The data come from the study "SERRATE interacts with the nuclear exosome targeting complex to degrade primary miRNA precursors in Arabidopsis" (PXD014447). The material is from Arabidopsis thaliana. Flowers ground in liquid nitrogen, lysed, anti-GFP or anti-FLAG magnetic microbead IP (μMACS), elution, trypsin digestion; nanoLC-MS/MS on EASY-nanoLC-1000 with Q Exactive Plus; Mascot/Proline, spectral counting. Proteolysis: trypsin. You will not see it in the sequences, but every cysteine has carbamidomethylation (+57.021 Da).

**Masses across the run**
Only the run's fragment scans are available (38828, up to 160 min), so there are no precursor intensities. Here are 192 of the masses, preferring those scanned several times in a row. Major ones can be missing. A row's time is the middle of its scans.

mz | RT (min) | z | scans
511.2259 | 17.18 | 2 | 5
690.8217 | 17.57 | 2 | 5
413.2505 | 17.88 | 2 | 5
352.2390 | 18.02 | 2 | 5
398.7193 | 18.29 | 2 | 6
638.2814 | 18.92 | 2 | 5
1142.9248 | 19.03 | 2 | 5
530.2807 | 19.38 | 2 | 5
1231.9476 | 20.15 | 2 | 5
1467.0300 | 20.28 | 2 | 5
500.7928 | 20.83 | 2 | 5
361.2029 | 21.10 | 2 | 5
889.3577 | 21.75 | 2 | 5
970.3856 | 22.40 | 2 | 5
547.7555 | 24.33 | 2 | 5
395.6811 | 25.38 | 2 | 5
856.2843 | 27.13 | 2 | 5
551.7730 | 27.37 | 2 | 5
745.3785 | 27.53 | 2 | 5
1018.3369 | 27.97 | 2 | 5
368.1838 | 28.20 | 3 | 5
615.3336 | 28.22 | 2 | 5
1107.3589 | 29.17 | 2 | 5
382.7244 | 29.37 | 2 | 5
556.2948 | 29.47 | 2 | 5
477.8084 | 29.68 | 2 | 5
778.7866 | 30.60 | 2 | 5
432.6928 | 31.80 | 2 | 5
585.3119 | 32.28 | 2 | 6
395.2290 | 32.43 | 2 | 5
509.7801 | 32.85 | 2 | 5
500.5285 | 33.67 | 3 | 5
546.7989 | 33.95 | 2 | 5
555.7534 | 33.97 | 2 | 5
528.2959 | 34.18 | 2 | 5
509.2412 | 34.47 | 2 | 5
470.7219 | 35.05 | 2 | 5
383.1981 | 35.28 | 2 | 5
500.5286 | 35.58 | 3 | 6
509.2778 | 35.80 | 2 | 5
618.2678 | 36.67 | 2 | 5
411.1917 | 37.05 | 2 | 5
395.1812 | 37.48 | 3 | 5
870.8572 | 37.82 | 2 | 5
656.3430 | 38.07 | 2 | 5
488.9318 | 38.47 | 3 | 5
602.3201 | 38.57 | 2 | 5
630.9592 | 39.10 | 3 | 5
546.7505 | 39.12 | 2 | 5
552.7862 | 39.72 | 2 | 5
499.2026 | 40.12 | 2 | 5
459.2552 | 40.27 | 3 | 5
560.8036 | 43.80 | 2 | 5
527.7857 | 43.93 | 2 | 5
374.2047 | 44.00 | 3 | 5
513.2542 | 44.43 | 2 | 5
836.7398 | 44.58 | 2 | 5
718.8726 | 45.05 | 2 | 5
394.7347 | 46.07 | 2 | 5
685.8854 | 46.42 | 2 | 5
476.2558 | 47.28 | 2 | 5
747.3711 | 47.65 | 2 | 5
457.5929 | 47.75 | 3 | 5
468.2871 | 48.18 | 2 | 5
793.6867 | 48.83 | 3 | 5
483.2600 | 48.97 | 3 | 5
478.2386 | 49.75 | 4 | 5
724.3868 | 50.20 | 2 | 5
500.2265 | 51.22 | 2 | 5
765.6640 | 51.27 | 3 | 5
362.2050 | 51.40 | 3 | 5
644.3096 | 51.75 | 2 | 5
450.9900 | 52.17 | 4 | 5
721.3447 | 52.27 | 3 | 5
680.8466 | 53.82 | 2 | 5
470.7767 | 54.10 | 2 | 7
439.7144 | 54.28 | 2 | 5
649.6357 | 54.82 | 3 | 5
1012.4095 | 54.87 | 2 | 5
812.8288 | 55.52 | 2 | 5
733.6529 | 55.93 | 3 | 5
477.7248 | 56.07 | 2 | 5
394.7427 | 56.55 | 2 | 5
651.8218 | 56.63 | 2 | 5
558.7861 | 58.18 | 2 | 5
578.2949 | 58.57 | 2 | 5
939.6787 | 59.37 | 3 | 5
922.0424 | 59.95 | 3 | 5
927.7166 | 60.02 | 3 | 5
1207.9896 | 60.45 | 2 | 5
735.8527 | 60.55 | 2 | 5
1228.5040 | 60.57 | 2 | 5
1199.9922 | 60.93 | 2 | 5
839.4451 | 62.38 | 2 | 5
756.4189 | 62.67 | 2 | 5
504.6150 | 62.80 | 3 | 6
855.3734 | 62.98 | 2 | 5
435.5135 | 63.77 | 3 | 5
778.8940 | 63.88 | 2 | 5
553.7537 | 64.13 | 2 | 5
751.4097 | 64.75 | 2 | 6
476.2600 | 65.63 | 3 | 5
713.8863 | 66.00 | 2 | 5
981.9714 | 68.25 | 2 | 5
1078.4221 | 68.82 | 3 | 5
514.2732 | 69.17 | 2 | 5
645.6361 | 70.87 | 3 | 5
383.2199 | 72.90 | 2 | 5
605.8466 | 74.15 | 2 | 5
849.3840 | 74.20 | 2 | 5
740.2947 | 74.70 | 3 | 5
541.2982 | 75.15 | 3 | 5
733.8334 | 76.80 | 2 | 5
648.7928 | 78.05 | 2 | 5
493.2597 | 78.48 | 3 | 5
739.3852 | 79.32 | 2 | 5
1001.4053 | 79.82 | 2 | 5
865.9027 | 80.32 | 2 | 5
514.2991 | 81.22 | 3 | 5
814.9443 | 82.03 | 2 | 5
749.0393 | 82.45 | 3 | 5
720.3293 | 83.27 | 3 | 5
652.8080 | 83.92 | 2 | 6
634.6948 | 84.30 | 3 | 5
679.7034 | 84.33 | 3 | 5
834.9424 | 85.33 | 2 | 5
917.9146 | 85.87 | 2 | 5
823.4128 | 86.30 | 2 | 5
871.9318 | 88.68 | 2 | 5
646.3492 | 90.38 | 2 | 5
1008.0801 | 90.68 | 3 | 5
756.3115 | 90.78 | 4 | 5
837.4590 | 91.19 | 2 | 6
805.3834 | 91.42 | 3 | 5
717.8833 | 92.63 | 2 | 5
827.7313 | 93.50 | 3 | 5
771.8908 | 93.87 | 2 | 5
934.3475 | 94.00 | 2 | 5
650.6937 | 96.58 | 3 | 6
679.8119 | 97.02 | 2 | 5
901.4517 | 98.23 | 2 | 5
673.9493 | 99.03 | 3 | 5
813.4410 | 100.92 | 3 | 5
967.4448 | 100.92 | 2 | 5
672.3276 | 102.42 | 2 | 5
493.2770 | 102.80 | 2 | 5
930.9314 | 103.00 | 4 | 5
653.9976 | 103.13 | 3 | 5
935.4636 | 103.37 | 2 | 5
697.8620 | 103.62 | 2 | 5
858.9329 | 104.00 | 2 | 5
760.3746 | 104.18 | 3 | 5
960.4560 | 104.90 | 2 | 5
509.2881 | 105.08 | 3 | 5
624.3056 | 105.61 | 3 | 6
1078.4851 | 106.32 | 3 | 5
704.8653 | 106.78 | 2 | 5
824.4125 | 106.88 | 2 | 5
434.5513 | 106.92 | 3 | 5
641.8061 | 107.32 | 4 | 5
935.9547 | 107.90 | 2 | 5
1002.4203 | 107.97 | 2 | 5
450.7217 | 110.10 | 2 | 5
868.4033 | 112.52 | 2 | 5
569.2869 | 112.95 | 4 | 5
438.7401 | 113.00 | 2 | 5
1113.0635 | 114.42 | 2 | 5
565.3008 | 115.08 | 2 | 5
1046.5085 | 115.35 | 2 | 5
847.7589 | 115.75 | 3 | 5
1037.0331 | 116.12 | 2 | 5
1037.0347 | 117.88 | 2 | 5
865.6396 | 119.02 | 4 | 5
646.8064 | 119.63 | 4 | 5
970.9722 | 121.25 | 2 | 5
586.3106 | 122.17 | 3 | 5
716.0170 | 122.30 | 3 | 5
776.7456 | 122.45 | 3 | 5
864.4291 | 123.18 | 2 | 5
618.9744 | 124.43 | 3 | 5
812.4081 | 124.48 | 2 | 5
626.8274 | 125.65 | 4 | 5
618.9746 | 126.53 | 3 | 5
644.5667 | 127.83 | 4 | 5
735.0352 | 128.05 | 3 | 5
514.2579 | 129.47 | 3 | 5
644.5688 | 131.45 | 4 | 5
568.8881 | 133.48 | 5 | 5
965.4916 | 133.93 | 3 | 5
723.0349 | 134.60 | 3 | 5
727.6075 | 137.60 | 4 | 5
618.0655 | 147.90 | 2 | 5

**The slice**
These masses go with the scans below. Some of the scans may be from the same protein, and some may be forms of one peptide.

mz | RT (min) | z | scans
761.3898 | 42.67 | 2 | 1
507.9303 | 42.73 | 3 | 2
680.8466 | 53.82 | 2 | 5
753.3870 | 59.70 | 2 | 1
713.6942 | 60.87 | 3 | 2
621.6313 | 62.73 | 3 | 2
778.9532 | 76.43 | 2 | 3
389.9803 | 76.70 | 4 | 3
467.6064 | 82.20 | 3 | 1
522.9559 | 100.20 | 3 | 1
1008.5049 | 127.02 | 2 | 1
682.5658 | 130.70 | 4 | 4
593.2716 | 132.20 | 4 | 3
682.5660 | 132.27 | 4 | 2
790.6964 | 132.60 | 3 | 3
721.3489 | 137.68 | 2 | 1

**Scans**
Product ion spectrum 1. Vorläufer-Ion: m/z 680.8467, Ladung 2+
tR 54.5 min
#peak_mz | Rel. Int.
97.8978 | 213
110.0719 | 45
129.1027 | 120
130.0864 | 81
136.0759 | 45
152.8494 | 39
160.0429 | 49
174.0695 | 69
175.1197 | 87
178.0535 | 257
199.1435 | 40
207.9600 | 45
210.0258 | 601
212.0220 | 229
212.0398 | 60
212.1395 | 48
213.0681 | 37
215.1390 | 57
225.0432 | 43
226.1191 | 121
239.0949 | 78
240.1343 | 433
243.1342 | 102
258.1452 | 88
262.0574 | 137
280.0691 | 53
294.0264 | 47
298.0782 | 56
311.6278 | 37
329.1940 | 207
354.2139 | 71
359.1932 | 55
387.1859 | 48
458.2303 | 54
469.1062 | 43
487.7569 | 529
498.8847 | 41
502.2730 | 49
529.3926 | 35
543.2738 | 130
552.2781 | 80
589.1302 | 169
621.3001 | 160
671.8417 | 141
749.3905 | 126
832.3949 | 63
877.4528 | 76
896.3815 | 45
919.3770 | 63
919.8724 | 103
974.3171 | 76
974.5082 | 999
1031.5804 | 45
Fragment assignments: y1 at 175.1197, y3 at 329.1940, y5 at 621.3001, y6 at 749.3905, y7 at 877.4528, y8 at 974.5082, y8(2+) at 487.7569, y9(2+) at 552.2781, b3 at 258.1452, b4 at 387.1859, y9-18(2+) at 543.2738, b3-18 at 240.1343, a4 at 359.1932, p-18(2+) at 671.8417, LE-28 internal at 215.1390, PQ internal at 226.1191, LE internal at 243.1342, PQK internal at 354.2139, Y immonium at 136.0759
Proposed sequence: GSLEPQKYEGPR (very high)
From: Protein disulfide-isomerase like 2-1 (PDIL2-1, O22263)

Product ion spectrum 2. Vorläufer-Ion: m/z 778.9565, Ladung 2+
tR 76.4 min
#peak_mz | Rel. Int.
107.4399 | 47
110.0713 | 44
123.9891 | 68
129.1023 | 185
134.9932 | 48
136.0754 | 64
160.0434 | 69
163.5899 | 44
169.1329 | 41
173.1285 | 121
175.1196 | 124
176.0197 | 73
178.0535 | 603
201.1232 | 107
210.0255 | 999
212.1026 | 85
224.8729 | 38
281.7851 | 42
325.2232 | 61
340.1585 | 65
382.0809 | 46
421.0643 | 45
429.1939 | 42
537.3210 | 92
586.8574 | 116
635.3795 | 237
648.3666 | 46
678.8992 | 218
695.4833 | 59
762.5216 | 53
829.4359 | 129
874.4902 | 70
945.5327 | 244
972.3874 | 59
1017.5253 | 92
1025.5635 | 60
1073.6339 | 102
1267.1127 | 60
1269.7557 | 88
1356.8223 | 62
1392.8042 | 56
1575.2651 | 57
Fragment assignments: y1 at 175.1196, y7 at 874.4902, y8 at 945.5327, y9 at 1073.6339, y9(2+) at 537.3210, y10(2+) at 586.8574, y11 at 1269.7557, y11(2+) at 635.3795, y12(2+) at 678.8992, b2 at 201.1232, a2 at 173.1285, PVK internal at 325.2232
Proposed sequence: SISPVKADELTLKR (very high)
From: Protein disulfide-isomerase like 2-1 (PDIL2-1, O22263)

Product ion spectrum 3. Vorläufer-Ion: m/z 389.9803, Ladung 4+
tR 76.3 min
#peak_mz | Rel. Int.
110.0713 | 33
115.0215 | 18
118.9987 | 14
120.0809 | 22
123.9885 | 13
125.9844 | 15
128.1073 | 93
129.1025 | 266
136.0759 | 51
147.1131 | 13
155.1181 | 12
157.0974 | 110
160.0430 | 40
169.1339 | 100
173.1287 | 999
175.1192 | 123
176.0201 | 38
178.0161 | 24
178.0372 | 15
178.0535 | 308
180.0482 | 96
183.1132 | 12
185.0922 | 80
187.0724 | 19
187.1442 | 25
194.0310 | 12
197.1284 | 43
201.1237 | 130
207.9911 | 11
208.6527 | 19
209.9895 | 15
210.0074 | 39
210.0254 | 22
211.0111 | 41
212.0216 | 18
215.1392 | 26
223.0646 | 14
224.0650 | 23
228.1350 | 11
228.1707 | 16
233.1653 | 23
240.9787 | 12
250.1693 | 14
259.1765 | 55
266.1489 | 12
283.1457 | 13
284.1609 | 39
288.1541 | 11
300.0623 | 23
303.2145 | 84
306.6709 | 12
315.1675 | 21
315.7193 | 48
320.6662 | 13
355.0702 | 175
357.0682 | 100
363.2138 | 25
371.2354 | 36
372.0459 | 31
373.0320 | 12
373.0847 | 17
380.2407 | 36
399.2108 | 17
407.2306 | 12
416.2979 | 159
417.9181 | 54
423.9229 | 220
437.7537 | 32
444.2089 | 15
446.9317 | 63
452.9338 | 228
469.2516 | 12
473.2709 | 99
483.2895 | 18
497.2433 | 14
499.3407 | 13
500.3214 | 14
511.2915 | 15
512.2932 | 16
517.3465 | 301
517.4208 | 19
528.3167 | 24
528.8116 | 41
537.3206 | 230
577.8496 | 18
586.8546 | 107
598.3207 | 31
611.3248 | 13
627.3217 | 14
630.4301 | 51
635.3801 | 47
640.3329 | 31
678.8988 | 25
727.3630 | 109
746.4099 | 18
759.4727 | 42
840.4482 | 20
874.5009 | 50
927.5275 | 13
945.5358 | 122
Same neutral mass as scan 2, in a different charge state and at about the same time. Shared peaks include that scan's b2, y1, y7, y8, y9(2+), y10(2+), y11(2+) and y12(2+).
Fragment assignments: y1 at 175.1192, y2 at 303.2145, y3 at 416.2979, y3(2+) at 208.6527, y4 at 517.3465, y4(2+) at 259.1765, y5 at 630.4301, y5(2+) at 315.7193, y6 at 759.4727, y6(2+) at 380.2407, y7 at 874.5009, y7(2+) at 437.7537, y8 at 945.5358, y8(2+) at 473.2709, y9(2+) at 537.3206, y10(2+) at 586.8546, y11(2+) at 635.3801, y11(3+) at 423.9229, y12(2+) at 678.8988, y12(3+) at 452.9338, b2 at 201.1237, b3 at 288.1541, y4-18 at 499.3407, y4-17 at 500.3214, y4-18(2+) at 250.1693, y6-18(2+) at 371.2354, y8-18 at 927.5275, y9-18(2+) at 528.3167, y9-17(2+) at 528.8116, y10-18(2+) at 577.8496, b2-18 at 183.1132, a2 at 173.1287, SP-28 internal at 157.0974, PV-28 internal at 169.1339, SP internal at 185.0922, AD internal at 187.0724, LT-28 internal at 187.1442, PV internal at 197.1284, LT internal at 215.1392, VK internal at 228.1707, SPV-18 internal at 266.1489, SPV internal at 284.1609, KAD internal at 315.1675, KADE internal at 444.2089, PVKAD internal at 511.2915, PVKADE internal at 640.3329
Proposed sequence: SISPVKADELTLKR (very high)
From: Protein disulfide-isomerase like 2-1 (PDIL2-1, O22263)

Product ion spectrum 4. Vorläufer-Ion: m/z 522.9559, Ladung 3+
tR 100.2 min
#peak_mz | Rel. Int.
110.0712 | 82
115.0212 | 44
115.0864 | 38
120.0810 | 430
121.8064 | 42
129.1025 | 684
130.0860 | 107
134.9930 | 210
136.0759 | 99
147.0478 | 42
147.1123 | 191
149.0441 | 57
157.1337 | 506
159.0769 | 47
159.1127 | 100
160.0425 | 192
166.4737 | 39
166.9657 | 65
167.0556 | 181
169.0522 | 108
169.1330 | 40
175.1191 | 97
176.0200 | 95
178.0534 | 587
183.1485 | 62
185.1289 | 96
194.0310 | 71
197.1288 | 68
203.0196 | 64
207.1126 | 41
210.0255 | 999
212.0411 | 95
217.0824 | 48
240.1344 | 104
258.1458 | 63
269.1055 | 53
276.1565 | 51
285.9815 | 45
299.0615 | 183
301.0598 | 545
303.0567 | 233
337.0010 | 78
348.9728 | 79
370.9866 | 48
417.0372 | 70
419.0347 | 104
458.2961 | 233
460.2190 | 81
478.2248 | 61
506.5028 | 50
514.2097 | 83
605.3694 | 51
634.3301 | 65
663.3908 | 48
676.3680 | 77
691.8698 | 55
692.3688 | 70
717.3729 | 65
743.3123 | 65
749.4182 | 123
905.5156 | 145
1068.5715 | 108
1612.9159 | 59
Fragment assignments: y1 at 147.1123, y4 at 458.2961, y5 at 605.3694, y7 at 749.4182, y9 at 905.5156, y10 at 1068.5715, y13(2+) at 691.8698, b2 at 185.1289, y1-18 at 129.1025, y1-17 at 130.0860, a2 at 157.1337, F immonium at 120.0810, Y immonium at 136.0759, y13(2+) 13C at 692.3688
Proposed sequence: ALGEKYGVSGFPTLK (very high)
From: Protein disulfide-isomerase like 2-1 (PDIL2-1, O22263)

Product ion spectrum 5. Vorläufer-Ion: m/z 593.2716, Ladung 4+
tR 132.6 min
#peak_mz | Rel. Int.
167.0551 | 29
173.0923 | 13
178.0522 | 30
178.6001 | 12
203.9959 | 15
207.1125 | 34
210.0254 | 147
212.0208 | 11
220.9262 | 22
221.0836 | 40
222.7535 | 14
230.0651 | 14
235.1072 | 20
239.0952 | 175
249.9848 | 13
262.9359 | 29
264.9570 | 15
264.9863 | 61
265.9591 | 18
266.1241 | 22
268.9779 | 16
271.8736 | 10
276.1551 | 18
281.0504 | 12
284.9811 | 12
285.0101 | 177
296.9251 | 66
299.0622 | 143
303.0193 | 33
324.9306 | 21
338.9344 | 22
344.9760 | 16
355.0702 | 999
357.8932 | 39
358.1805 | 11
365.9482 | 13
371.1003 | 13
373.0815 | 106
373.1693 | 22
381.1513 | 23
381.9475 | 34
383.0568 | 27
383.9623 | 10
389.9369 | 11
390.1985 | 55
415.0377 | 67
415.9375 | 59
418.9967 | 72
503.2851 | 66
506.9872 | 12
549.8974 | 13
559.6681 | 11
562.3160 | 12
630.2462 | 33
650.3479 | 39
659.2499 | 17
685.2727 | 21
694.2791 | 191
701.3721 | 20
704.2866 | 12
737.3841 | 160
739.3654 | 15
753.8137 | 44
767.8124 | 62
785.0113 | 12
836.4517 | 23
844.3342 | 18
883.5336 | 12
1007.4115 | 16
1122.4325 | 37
Fragment assignments: y2 at 276.1551, y3 at 390.1985, y4 at 503.2851, y5 at 650.3479, y6 at 737.3841, y7 at 836.4517, b3 at 266.1241, b4 at 381.1513, b13(2+) at 694.2791, b14(2+) at 767.8124, y3-17 at 373.1693, b13-18(2+) at 685.2727
Proposed sequence: AGHDYDGGRDLDDFVSFINEK (very high)
From: Protein disulfide-isomerase like 2-1 (PDIL2-1, O22263)

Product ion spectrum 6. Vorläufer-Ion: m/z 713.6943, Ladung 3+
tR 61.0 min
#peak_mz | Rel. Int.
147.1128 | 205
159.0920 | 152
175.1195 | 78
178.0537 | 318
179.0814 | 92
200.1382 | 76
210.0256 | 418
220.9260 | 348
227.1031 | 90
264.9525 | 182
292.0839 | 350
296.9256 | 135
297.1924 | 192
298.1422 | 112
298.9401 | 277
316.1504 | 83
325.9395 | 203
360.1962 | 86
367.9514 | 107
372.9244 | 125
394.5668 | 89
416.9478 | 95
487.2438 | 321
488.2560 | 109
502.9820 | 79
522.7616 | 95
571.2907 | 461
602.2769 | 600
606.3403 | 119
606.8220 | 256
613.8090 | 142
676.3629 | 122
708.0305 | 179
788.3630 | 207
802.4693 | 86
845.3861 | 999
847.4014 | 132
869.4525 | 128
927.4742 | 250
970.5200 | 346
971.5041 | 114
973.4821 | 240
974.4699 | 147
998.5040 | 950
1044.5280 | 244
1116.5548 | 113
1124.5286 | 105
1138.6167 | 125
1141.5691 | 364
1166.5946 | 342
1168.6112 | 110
Fragment assignments: y1 at 175.1195, y4 at 360.1962, y5 at 488.2560, y8 at 788.3630, y9 at 845.3861, y10 at 973.4821, y10(2+) at 487.2438, y11 at 1044.5280, y11(2+) at 522.7616, y12 at 1141.5691, y12(2+) at 571.2907, b3 at 316.1504, b8 at 927.4742, b9 at 998.5040, b11 at 1166.5946, b13(2+) at 676.3629, b2-18 at 227.1031, b3-18 at 298.1422, b20-17(2+) at 974.4699, AK internal at 200.1382, PAK internal at 297.1924, W immonium at 159.0920
Proposed sequence: [Acetyl]-TTAARPTWAPAKGGNEQGGAR (very high)
From: Uncharacterized protein (Q8LD33)

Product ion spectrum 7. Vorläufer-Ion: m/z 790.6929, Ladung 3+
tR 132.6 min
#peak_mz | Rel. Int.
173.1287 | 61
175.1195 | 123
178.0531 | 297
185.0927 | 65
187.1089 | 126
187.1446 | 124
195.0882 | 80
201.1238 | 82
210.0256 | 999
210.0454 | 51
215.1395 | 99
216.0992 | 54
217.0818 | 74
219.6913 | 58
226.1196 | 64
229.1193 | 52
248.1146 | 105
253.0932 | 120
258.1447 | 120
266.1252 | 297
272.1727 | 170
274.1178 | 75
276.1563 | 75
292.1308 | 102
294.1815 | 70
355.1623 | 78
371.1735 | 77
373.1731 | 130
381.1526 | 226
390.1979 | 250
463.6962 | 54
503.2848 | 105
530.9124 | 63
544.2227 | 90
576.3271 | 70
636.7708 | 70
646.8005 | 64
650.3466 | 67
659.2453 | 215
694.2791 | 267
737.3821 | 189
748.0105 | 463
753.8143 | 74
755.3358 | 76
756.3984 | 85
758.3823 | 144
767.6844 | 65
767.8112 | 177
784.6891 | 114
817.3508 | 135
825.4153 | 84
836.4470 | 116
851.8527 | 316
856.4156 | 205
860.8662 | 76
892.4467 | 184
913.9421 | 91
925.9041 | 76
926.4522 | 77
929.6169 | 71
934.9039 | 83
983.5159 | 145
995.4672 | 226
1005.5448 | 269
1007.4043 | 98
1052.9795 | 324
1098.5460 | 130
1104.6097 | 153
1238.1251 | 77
The same neutral mass as scan 5, at another charge and at about the same time. Shared peaks include that scan's b13(2+), b14(2+), y2, y3, y4, y5, y6 and y7.
Fragment assignments: y2 at 276.1563, y3 at 390.1979, y4 at 503.2848, y5 at 650.3466, y6 at 737.3821, y7 at 836.4470, y8 at 983.5159, y9 at 1098.5460, y15(2+) at 856.4156, y16(2+) at 913.9421, y17(2+) at 995.4672, y18(2+) at 1052.9795, y19(3+) at 748.0105, b3 at 266.1252, b4 at 381.1526, b5 at 544.2227, b6 at 659.2453, b12(2+) at 636.7708, b13(2+) at 694.2791, b14(2+) at 767.8112, b15(2+) at 817.3508, b16(2+) at 860.8662, y2-18 at 258.1447, y3-17 at 373.1731, b3-18 at 248.1146, b16-18(2+) at 851.8527, p-18(3+) at 784.6891, VS internal at 187.1089, GH internal at 195.0882, DL-28 internal at 201.1238, DL internal at 229.1193, HD internal at 253.0932
Proposed sequence: AGHDYDGGRDLDDFVSFINEK (very high)
From: Protein disulfide-isomerase like 2-1 (PDIL2-1, O22263)

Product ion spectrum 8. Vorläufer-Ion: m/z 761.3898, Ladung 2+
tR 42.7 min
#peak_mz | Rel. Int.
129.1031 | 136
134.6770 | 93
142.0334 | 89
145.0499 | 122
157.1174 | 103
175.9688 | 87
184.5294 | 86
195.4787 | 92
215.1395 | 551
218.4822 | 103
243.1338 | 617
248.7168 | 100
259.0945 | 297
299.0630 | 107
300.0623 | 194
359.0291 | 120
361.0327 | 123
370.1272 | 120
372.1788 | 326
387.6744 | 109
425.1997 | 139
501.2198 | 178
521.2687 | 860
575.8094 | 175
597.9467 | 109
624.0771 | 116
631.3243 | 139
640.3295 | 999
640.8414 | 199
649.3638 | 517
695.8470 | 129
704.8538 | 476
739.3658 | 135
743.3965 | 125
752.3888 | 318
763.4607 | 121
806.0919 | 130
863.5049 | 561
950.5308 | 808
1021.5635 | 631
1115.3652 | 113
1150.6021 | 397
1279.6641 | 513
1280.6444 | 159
Fragment assignments: y5 at 521.2687, y6 at 649.3638, y8 at 863.5049, y9 at 950.5308, y10 at 1021.5635, y11 at 1150.6021, y11(2+) at 575.8094, y12 at 1279.6641, y12(2+) at 640.3295, y13(2+) at 704.8538, b2 at 243.1338, b3 at 372.1788, b4 at 501.2198, y12-18(2+) at 631.3243, y13-18(2+) at 695.8470, a2 at 215.1395, p-18(2+) at 752.3888, EE internal at 259.0945
Proposed sequence: IEEEASTLKGSTTR (very high)
From: Protein disulfide-isomerase like 2-1 (PDIL2-1, O22263)

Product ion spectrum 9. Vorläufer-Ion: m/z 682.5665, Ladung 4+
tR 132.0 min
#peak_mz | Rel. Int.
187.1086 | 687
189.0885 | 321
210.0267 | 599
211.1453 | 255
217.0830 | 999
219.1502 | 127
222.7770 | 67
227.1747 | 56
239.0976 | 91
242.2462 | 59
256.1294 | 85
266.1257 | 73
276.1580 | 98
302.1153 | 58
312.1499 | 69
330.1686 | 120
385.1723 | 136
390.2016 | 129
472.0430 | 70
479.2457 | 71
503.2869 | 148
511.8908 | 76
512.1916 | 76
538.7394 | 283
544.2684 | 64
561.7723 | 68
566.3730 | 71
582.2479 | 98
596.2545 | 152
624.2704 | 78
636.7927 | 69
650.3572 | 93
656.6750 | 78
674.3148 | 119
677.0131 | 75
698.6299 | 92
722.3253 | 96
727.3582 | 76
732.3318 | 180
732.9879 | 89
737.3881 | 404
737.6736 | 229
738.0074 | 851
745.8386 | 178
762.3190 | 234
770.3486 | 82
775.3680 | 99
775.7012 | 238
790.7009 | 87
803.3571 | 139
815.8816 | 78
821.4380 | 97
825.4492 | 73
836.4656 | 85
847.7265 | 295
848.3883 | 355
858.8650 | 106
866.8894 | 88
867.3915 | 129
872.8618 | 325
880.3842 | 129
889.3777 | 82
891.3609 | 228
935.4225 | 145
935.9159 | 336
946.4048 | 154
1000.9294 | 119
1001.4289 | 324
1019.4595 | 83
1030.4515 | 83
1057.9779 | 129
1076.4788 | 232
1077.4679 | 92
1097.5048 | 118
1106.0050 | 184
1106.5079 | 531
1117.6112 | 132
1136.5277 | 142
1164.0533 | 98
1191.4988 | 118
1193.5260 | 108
Against scan 5, this peptide measures about 357.18 Da heavier. Shared peaks include scan 5's y2, y3, y4, y5, y6 and y7. Shifted by that mass, divided by the ion's charge: scan 5's b13(2+) to 872.8618 (b16(2+) here), b14(2+) to 946.4048 (b17(2+) here).
Fragment assignments: y2 at 276.1580, y3 at 390.2016, y4 at 503.2869, y5 at 650.3572, y6 at 737.3881, y7 at 836.4656, y21(3+) at 790.7009, b6(2+) at 312.1499, b16(2+) at 872.8618, b16(3+) at 582.2479, b17(2+) at 946.4048, b19-18(2+) at 1030.4515
Proposed sequence: DNKAGHDYDGGRDLDDFVSFINEK (high)
From: Protein disulfide-isomerase like 2-1 (PDIL2-1, O22263)

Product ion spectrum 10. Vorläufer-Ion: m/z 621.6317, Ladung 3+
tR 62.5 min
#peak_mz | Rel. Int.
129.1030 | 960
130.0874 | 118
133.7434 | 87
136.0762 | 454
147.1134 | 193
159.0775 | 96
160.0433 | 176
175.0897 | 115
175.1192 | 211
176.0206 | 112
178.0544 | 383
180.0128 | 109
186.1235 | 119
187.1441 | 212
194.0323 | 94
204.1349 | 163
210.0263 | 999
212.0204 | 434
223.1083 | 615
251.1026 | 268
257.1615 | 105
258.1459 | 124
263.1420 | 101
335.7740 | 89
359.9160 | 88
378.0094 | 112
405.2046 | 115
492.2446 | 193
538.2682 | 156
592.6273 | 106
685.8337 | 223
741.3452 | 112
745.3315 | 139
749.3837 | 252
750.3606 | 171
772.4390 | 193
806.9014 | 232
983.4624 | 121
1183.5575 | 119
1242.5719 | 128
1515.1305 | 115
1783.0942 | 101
Fragment assignments: y1 at 175.1192, y3 at 405.2046, y6 at 749.3837, y8 at 983.4624, y8(2+) at 492.2446, y11 at 1242.5719, y12(2+) at 685.8337, y13(2+) at 750.3606, y14(2+) at 806.9014, y14(3+) at 538.2682, b2 at 251.1026, y13-18(2+) at 741.3452, a2 at 223.1083, Y immonium at 136.0762
Proposed sequence: SYIEKGSDYASKETER (very high)
From: Protein disulfide-isomerase like 2-1 (PDIL2-1, O22263)

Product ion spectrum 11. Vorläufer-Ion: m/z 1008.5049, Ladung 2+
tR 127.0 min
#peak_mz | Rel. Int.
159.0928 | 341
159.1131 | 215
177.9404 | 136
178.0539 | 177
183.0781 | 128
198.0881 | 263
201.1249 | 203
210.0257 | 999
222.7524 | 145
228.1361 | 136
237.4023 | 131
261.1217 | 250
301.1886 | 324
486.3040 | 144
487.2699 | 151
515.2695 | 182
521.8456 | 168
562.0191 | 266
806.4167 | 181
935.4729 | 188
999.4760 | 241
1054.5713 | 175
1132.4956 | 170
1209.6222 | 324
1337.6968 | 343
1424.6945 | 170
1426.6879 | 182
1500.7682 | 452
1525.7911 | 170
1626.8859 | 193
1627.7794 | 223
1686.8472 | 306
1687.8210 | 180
Fragment assignments: none
Proposed sequence: none found

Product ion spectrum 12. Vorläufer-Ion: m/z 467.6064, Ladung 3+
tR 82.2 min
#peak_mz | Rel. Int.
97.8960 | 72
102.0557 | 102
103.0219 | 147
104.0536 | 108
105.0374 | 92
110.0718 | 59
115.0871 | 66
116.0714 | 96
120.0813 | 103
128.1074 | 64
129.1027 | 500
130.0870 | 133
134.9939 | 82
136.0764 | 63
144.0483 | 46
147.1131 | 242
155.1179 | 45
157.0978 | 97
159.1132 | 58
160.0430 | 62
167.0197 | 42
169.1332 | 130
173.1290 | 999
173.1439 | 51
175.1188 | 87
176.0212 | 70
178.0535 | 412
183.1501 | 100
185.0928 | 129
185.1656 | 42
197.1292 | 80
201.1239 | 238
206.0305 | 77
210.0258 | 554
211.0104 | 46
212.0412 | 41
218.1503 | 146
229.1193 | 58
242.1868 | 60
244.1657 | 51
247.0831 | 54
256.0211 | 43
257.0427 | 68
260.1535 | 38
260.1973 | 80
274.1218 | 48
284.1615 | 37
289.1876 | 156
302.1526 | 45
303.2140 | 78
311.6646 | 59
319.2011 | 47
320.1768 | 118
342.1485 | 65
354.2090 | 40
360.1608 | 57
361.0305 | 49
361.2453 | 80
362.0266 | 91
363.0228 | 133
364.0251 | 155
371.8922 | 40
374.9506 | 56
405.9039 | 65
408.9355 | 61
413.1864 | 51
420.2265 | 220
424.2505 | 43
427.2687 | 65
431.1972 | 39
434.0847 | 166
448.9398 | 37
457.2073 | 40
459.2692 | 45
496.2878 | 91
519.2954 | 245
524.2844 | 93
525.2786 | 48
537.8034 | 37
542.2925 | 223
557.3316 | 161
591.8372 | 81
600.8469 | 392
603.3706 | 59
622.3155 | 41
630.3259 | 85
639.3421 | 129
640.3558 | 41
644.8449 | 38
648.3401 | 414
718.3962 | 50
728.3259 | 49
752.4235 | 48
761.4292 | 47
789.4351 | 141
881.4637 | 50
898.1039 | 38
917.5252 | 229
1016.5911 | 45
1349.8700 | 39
Against scan 3, the neutral mass is about 156.09 Da lighter. Shared peaks include scan 3's b2. Shifted by that mass: scan 3's y3 to 260.1973 (y2 here), y4 to 361.2453 (y3 here), y6 to 603.3706 (y5 here), y7 to 718.3962 (y6 here), y8 to 789.4351 (y7 here).
Fragment assignments: y1 at 147.1131, y2 at 260.1973, y3 at 361.2453, y5 at 603.3706, y6 at 718.3962, y7 at 789.4351, y8 at 917.5252, y8(2+) at 459.2692, y9 at 1016.5911, y10(2+) at 557.3316, y10(3+) at 371.8922, y11(2+) at 600.8469, b2 at 201.1239, y1-18 at 129.1027, y1-17 at 130.0870, y11-18(2+) at 591.8372, a2 at 173.1290, SPV internal at 284.1615, E immonium at 102.0557
Proposed sequence: SISPVKADELTLK (very high)
From: Protein disulfide-isomerase like 2-1 (PDIL2-1, O22263)
Probable second peptide in the scan: LKGQDPLEVMAAK (3+, m/z 467.26): y2 at 218.1503, b2 at 242.1868, y3 at 289.1876, y4 at 420.2265, b4 at 427.2687, y5 at 519.2954, b5 at 542.2925, b6 at 639.3421, y6 at 648.3401

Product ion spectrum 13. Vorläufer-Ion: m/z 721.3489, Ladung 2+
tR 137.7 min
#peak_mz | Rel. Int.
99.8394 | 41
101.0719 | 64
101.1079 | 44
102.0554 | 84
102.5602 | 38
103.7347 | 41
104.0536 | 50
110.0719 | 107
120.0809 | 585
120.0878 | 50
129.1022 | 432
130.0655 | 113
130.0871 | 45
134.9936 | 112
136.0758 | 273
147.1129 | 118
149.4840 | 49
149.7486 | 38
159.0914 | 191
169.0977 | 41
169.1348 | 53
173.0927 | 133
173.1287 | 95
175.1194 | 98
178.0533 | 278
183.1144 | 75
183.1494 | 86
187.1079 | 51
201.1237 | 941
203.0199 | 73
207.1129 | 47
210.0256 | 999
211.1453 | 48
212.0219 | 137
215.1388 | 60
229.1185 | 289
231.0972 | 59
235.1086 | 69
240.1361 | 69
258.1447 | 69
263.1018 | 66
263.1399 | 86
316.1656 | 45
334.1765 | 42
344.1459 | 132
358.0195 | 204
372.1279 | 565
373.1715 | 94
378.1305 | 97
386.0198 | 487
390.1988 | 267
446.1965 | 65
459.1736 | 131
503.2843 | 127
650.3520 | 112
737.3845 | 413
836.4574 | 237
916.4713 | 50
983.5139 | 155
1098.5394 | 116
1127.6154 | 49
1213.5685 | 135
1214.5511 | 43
Compared with scan 7, the neutral mass is about 928.37 Da lighter. Shared peaks include scan 7's y3, y4, y5, y6, y7, y8 and y9.
Fragment assignments: y1 at 147.1129, y3 at 390.1988, y4 at 503.2843, y5 at 650.3520, y6 at 737.3845, y7 at 836.4574, y8 at 983.5139, y9 at 1098.5394, y10 at 1213.5685, b2 at 229.1185, b3 at 344.1459, b4 at 459.1736, y1-18 at 129.1022, y1-17 at 130.0871, y2-18 at 258.1447, y3-17 at 373.1715, a2 at 201.1237, FVS-18 internal at 316.1656, FVS internal at 334.1765, DDF internal at 378.1305, K immonium at 101.1079, E immonium at 102.0554, F immonium at 120.0809
Proposed sequence: DLDDFVSFINEK (very high)
From: Protein disulfide-isomerase like 2-1 (PDIL2-1, O22263)

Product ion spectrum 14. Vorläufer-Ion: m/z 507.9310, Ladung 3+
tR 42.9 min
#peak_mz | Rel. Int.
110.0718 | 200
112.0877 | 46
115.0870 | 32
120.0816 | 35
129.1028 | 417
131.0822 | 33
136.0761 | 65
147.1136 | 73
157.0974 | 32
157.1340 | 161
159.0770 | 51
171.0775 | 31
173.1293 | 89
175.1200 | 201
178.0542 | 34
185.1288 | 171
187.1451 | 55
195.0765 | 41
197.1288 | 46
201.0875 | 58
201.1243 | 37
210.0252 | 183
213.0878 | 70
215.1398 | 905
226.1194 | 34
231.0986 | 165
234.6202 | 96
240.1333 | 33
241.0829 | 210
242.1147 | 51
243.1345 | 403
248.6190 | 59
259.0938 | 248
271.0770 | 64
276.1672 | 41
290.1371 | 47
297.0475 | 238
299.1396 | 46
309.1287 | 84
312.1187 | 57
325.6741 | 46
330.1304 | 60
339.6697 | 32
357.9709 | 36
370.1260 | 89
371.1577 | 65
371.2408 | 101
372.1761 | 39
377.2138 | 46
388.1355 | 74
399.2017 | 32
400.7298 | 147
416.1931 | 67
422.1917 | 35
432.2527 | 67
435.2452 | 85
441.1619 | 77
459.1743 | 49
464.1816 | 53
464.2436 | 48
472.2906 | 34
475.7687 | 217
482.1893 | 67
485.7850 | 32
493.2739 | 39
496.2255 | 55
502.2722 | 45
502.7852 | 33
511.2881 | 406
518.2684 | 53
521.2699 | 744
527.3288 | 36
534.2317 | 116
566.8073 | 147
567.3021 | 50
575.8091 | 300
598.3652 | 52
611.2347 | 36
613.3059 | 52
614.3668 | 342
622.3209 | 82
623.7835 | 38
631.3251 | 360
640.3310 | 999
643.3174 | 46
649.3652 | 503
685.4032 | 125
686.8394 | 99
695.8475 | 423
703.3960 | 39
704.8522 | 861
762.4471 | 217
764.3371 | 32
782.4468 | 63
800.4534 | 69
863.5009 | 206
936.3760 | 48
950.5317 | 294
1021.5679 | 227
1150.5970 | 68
The same neutral mass as scan 8, in a different charge state and at about the same time. Recurring here: scan 8's y5, y6, y8, y9, y10, y11(2+), y12(2+) and y13(2+).
Fragment assignments: y1 at 175.1200, y2 at 276.1672, y3 at 377.2138, y4 at 464.2436, y5 at 521.2699, y6 at 649.3652, y7 at 762.4471, y8 at 863.5009, y8(2+) at 432.2527, y9 at 950.5317, y9(2+) at 475.7687, y10 at 1021.5679, y10(2+) at 511.2881, y11(2+) at 575.8091, y12(2+) at 640.3310, y13(2+) at 704.8522, b2 at 243.1345, b3 at 372.1761, y11-18(2+) at 566.8073, y11-17(2+) at 567.3021, y12-18(2+) at 631.3251, y13-18(2+) at 695.8475, a2 at 215.1398, AS-28 internal at 131.0822, AS internal at 159.0770, EA internal at 201.0875, EE-28 internal at 231.0986, EE-18 internal at 241.0829, EE internal at 259.0938, STT internal at 290.1371, EEA-18 internal at 312.1187, EEA internal at 330.1304, EEE-18 internal at 370.1260, EEE internal at 388.1355, EEEA internal at 459.1743, R-17 immonium at 112.0877
Proposed sequence: IEEEASTLKGSTTR (very high)
From: Protein disulfide-isomerase like 2-1 (PDIL2-1, O22263)

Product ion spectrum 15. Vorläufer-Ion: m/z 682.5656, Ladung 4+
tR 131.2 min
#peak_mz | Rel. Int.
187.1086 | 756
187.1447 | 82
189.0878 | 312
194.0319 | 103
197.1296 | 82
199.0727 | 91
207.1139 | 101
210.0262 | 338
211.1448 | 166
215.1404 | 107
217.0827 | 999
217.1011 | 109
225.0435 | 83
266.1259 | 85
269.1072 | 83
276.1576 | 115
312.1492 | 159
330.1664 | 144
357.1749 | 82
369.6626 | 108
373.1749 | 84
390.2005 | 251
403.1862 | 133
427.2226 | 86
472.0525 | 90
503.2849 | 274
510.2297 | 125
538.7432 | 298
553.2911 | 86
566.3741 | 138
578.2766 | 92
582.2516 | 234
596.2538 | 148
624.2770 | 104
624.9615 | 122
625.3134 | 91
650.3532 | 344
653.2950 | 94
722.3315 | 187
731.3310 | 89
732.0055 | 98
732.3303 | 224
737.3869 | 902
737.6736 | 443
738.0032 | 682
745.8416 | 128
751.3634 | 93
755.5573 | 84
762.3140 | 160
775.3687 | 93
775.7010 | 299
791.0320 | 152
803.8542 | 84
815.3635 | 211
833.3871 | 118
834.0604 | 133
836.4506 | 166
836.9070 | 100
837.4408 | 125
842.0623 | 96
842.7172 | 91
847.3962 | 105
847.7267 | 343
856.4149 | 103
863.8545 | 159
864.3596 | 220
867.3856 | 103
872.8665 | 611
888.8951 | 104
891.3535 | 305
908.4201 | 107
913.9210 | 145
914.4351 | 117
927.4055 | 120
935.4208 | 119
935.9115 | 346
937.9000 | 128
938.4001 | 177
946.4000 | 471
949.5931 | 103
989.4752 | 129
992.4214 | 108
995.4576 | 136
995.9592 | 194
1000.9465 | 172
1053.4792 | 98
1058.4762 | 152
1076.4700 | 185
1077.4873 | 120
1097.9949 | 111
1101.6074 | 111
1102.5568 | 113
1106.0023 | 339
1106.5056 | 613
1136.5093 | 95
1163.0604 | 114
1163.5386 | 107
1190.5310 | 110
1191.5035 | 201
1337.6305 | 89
The same precursor as scan 9. The peaks in common include that scan's b16(3+), b17(2+), y2, y3, y4, y5, y6 and y7.
Fragment assignments: y2 at 276.1576, y3 at 390.2005, y4 at 503.2849, y5 at 650.3532, y6 at 737.3869, y7 at 836.4506, y15(2+) at 856.4149, y16(2+) at 913.9210, y17(2+) at 995.4576, y22(3+) at 833.3871, b6(2+) at 312.1492, b7(2+) at 369.6626, b15(2+) at 815.3635, b16(2+) at 872.8665, b16(3+) at 582.2516, b17(2+) at 946.4000, y3-17 at 373.1749, b16-18(2+) at 863.8545, b16-17(2+) at 864.3596, b17-17(2+) at 937.9000, AGH internal at 266.1259, b17-17(2+) 13C at 938.4001, y17(2+) 13C at 995.9592
Proposed sequence: DNKAGHDYDGGRDLDDFVSFINEK (very high)
From: Protein disulfide-isomerase like 2-1 (PDIL2-1, O22263)

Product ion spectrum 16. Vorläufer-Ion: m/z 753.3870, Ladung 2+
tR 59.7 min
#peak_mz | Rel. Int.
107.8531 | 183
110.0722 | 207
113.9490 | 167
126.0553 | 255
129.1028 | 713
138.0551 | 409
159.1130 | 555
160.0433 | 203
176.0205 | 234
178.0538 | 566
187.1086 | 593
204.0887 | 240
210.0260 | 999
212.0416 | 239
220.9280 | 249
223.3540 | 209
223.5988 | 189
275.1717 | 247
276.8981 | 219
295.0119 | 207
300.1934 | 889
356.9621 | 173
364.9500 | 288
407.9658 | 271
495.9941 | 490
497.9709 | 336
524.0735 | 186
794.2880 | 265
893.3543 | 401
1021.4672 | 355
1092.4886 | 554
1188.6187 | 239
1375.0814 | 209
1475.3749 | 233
Fragment assignments: y2 at 275.1717, y6 at 794.2880, y7 at 893.3543, y8 at 1021.4672, y9 at 1092.4886, b2 at 187.1086, b3 at 300.1934, y1-18 at 129.1028, a2 at 159.1130
Proposed sequence: SVLIAKVDCDEQK picked at isotope +1 (very high)
From: Protein disulfide-isomerase like 2-1 (PDIL2-1, O22263)

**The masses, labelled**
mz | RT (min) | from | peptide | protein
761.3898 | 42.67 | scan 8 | IEEEASTLKGSTTR | PDIL2-1
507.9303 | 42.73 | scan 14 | IEEEASTLKGSTTR | PDIL2-1
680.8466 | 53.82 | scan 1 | GSLEPQKYEGPR | PDIL2-1
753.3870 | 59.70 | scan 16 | SVLIAKVDCDEQK picked at isotope +1 | PDIL2-1
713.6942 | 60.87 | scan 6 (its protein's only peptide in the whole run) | [Acetyl]-TTAARPTWAPAKGGNEQGGAR | Uncharacterized protein (Q8LD33) (rests on one peptide)
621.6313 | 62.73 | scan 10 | SYIEKGSDYASKETER | PDIL2-1
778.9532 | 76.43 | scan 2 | SISPVKADELTLKR | PDIL2-1
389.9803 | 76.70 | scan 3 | SISPVKADELTLKR | PDIL2-1
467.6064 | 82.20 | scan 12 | SISPVKADELTLK | PDIL2-1
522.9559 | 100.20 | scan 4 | ALGEKYGVSGFPTLK | PDIL2-1
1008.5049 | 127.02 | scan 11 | no label | -
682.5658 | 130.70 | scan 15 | DNKAGHDYDGGRDLDDFVSFINEK | PDIL2-1
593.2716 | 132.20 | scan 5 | AGHDYDGGRDLDDFVSFINEK | PDIL2-1
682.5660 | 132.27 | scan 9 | DNKAGHDYDGGRDLDDFVSFINEK | PDIL2-1
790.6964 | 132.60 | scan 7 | AGHDYDGGRDLDDFVSFINEK | PDIL2-1
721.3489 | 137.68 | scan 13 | DLDDFVSFINEK | PDIL2-1

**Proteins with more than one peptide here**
- Scans 1, 2, 3, 4, 5, 7, 8, 9, 10, 12, 13, 14, 15 and 16: 10 peptides of Protein disulfide-isomerase like 2-1 (PDIL2-1, O22263). These scans cover residues 74-86, 106-117, 206-220, 225-248, 291-304, 315-330 and 338-351 of its 361 residues.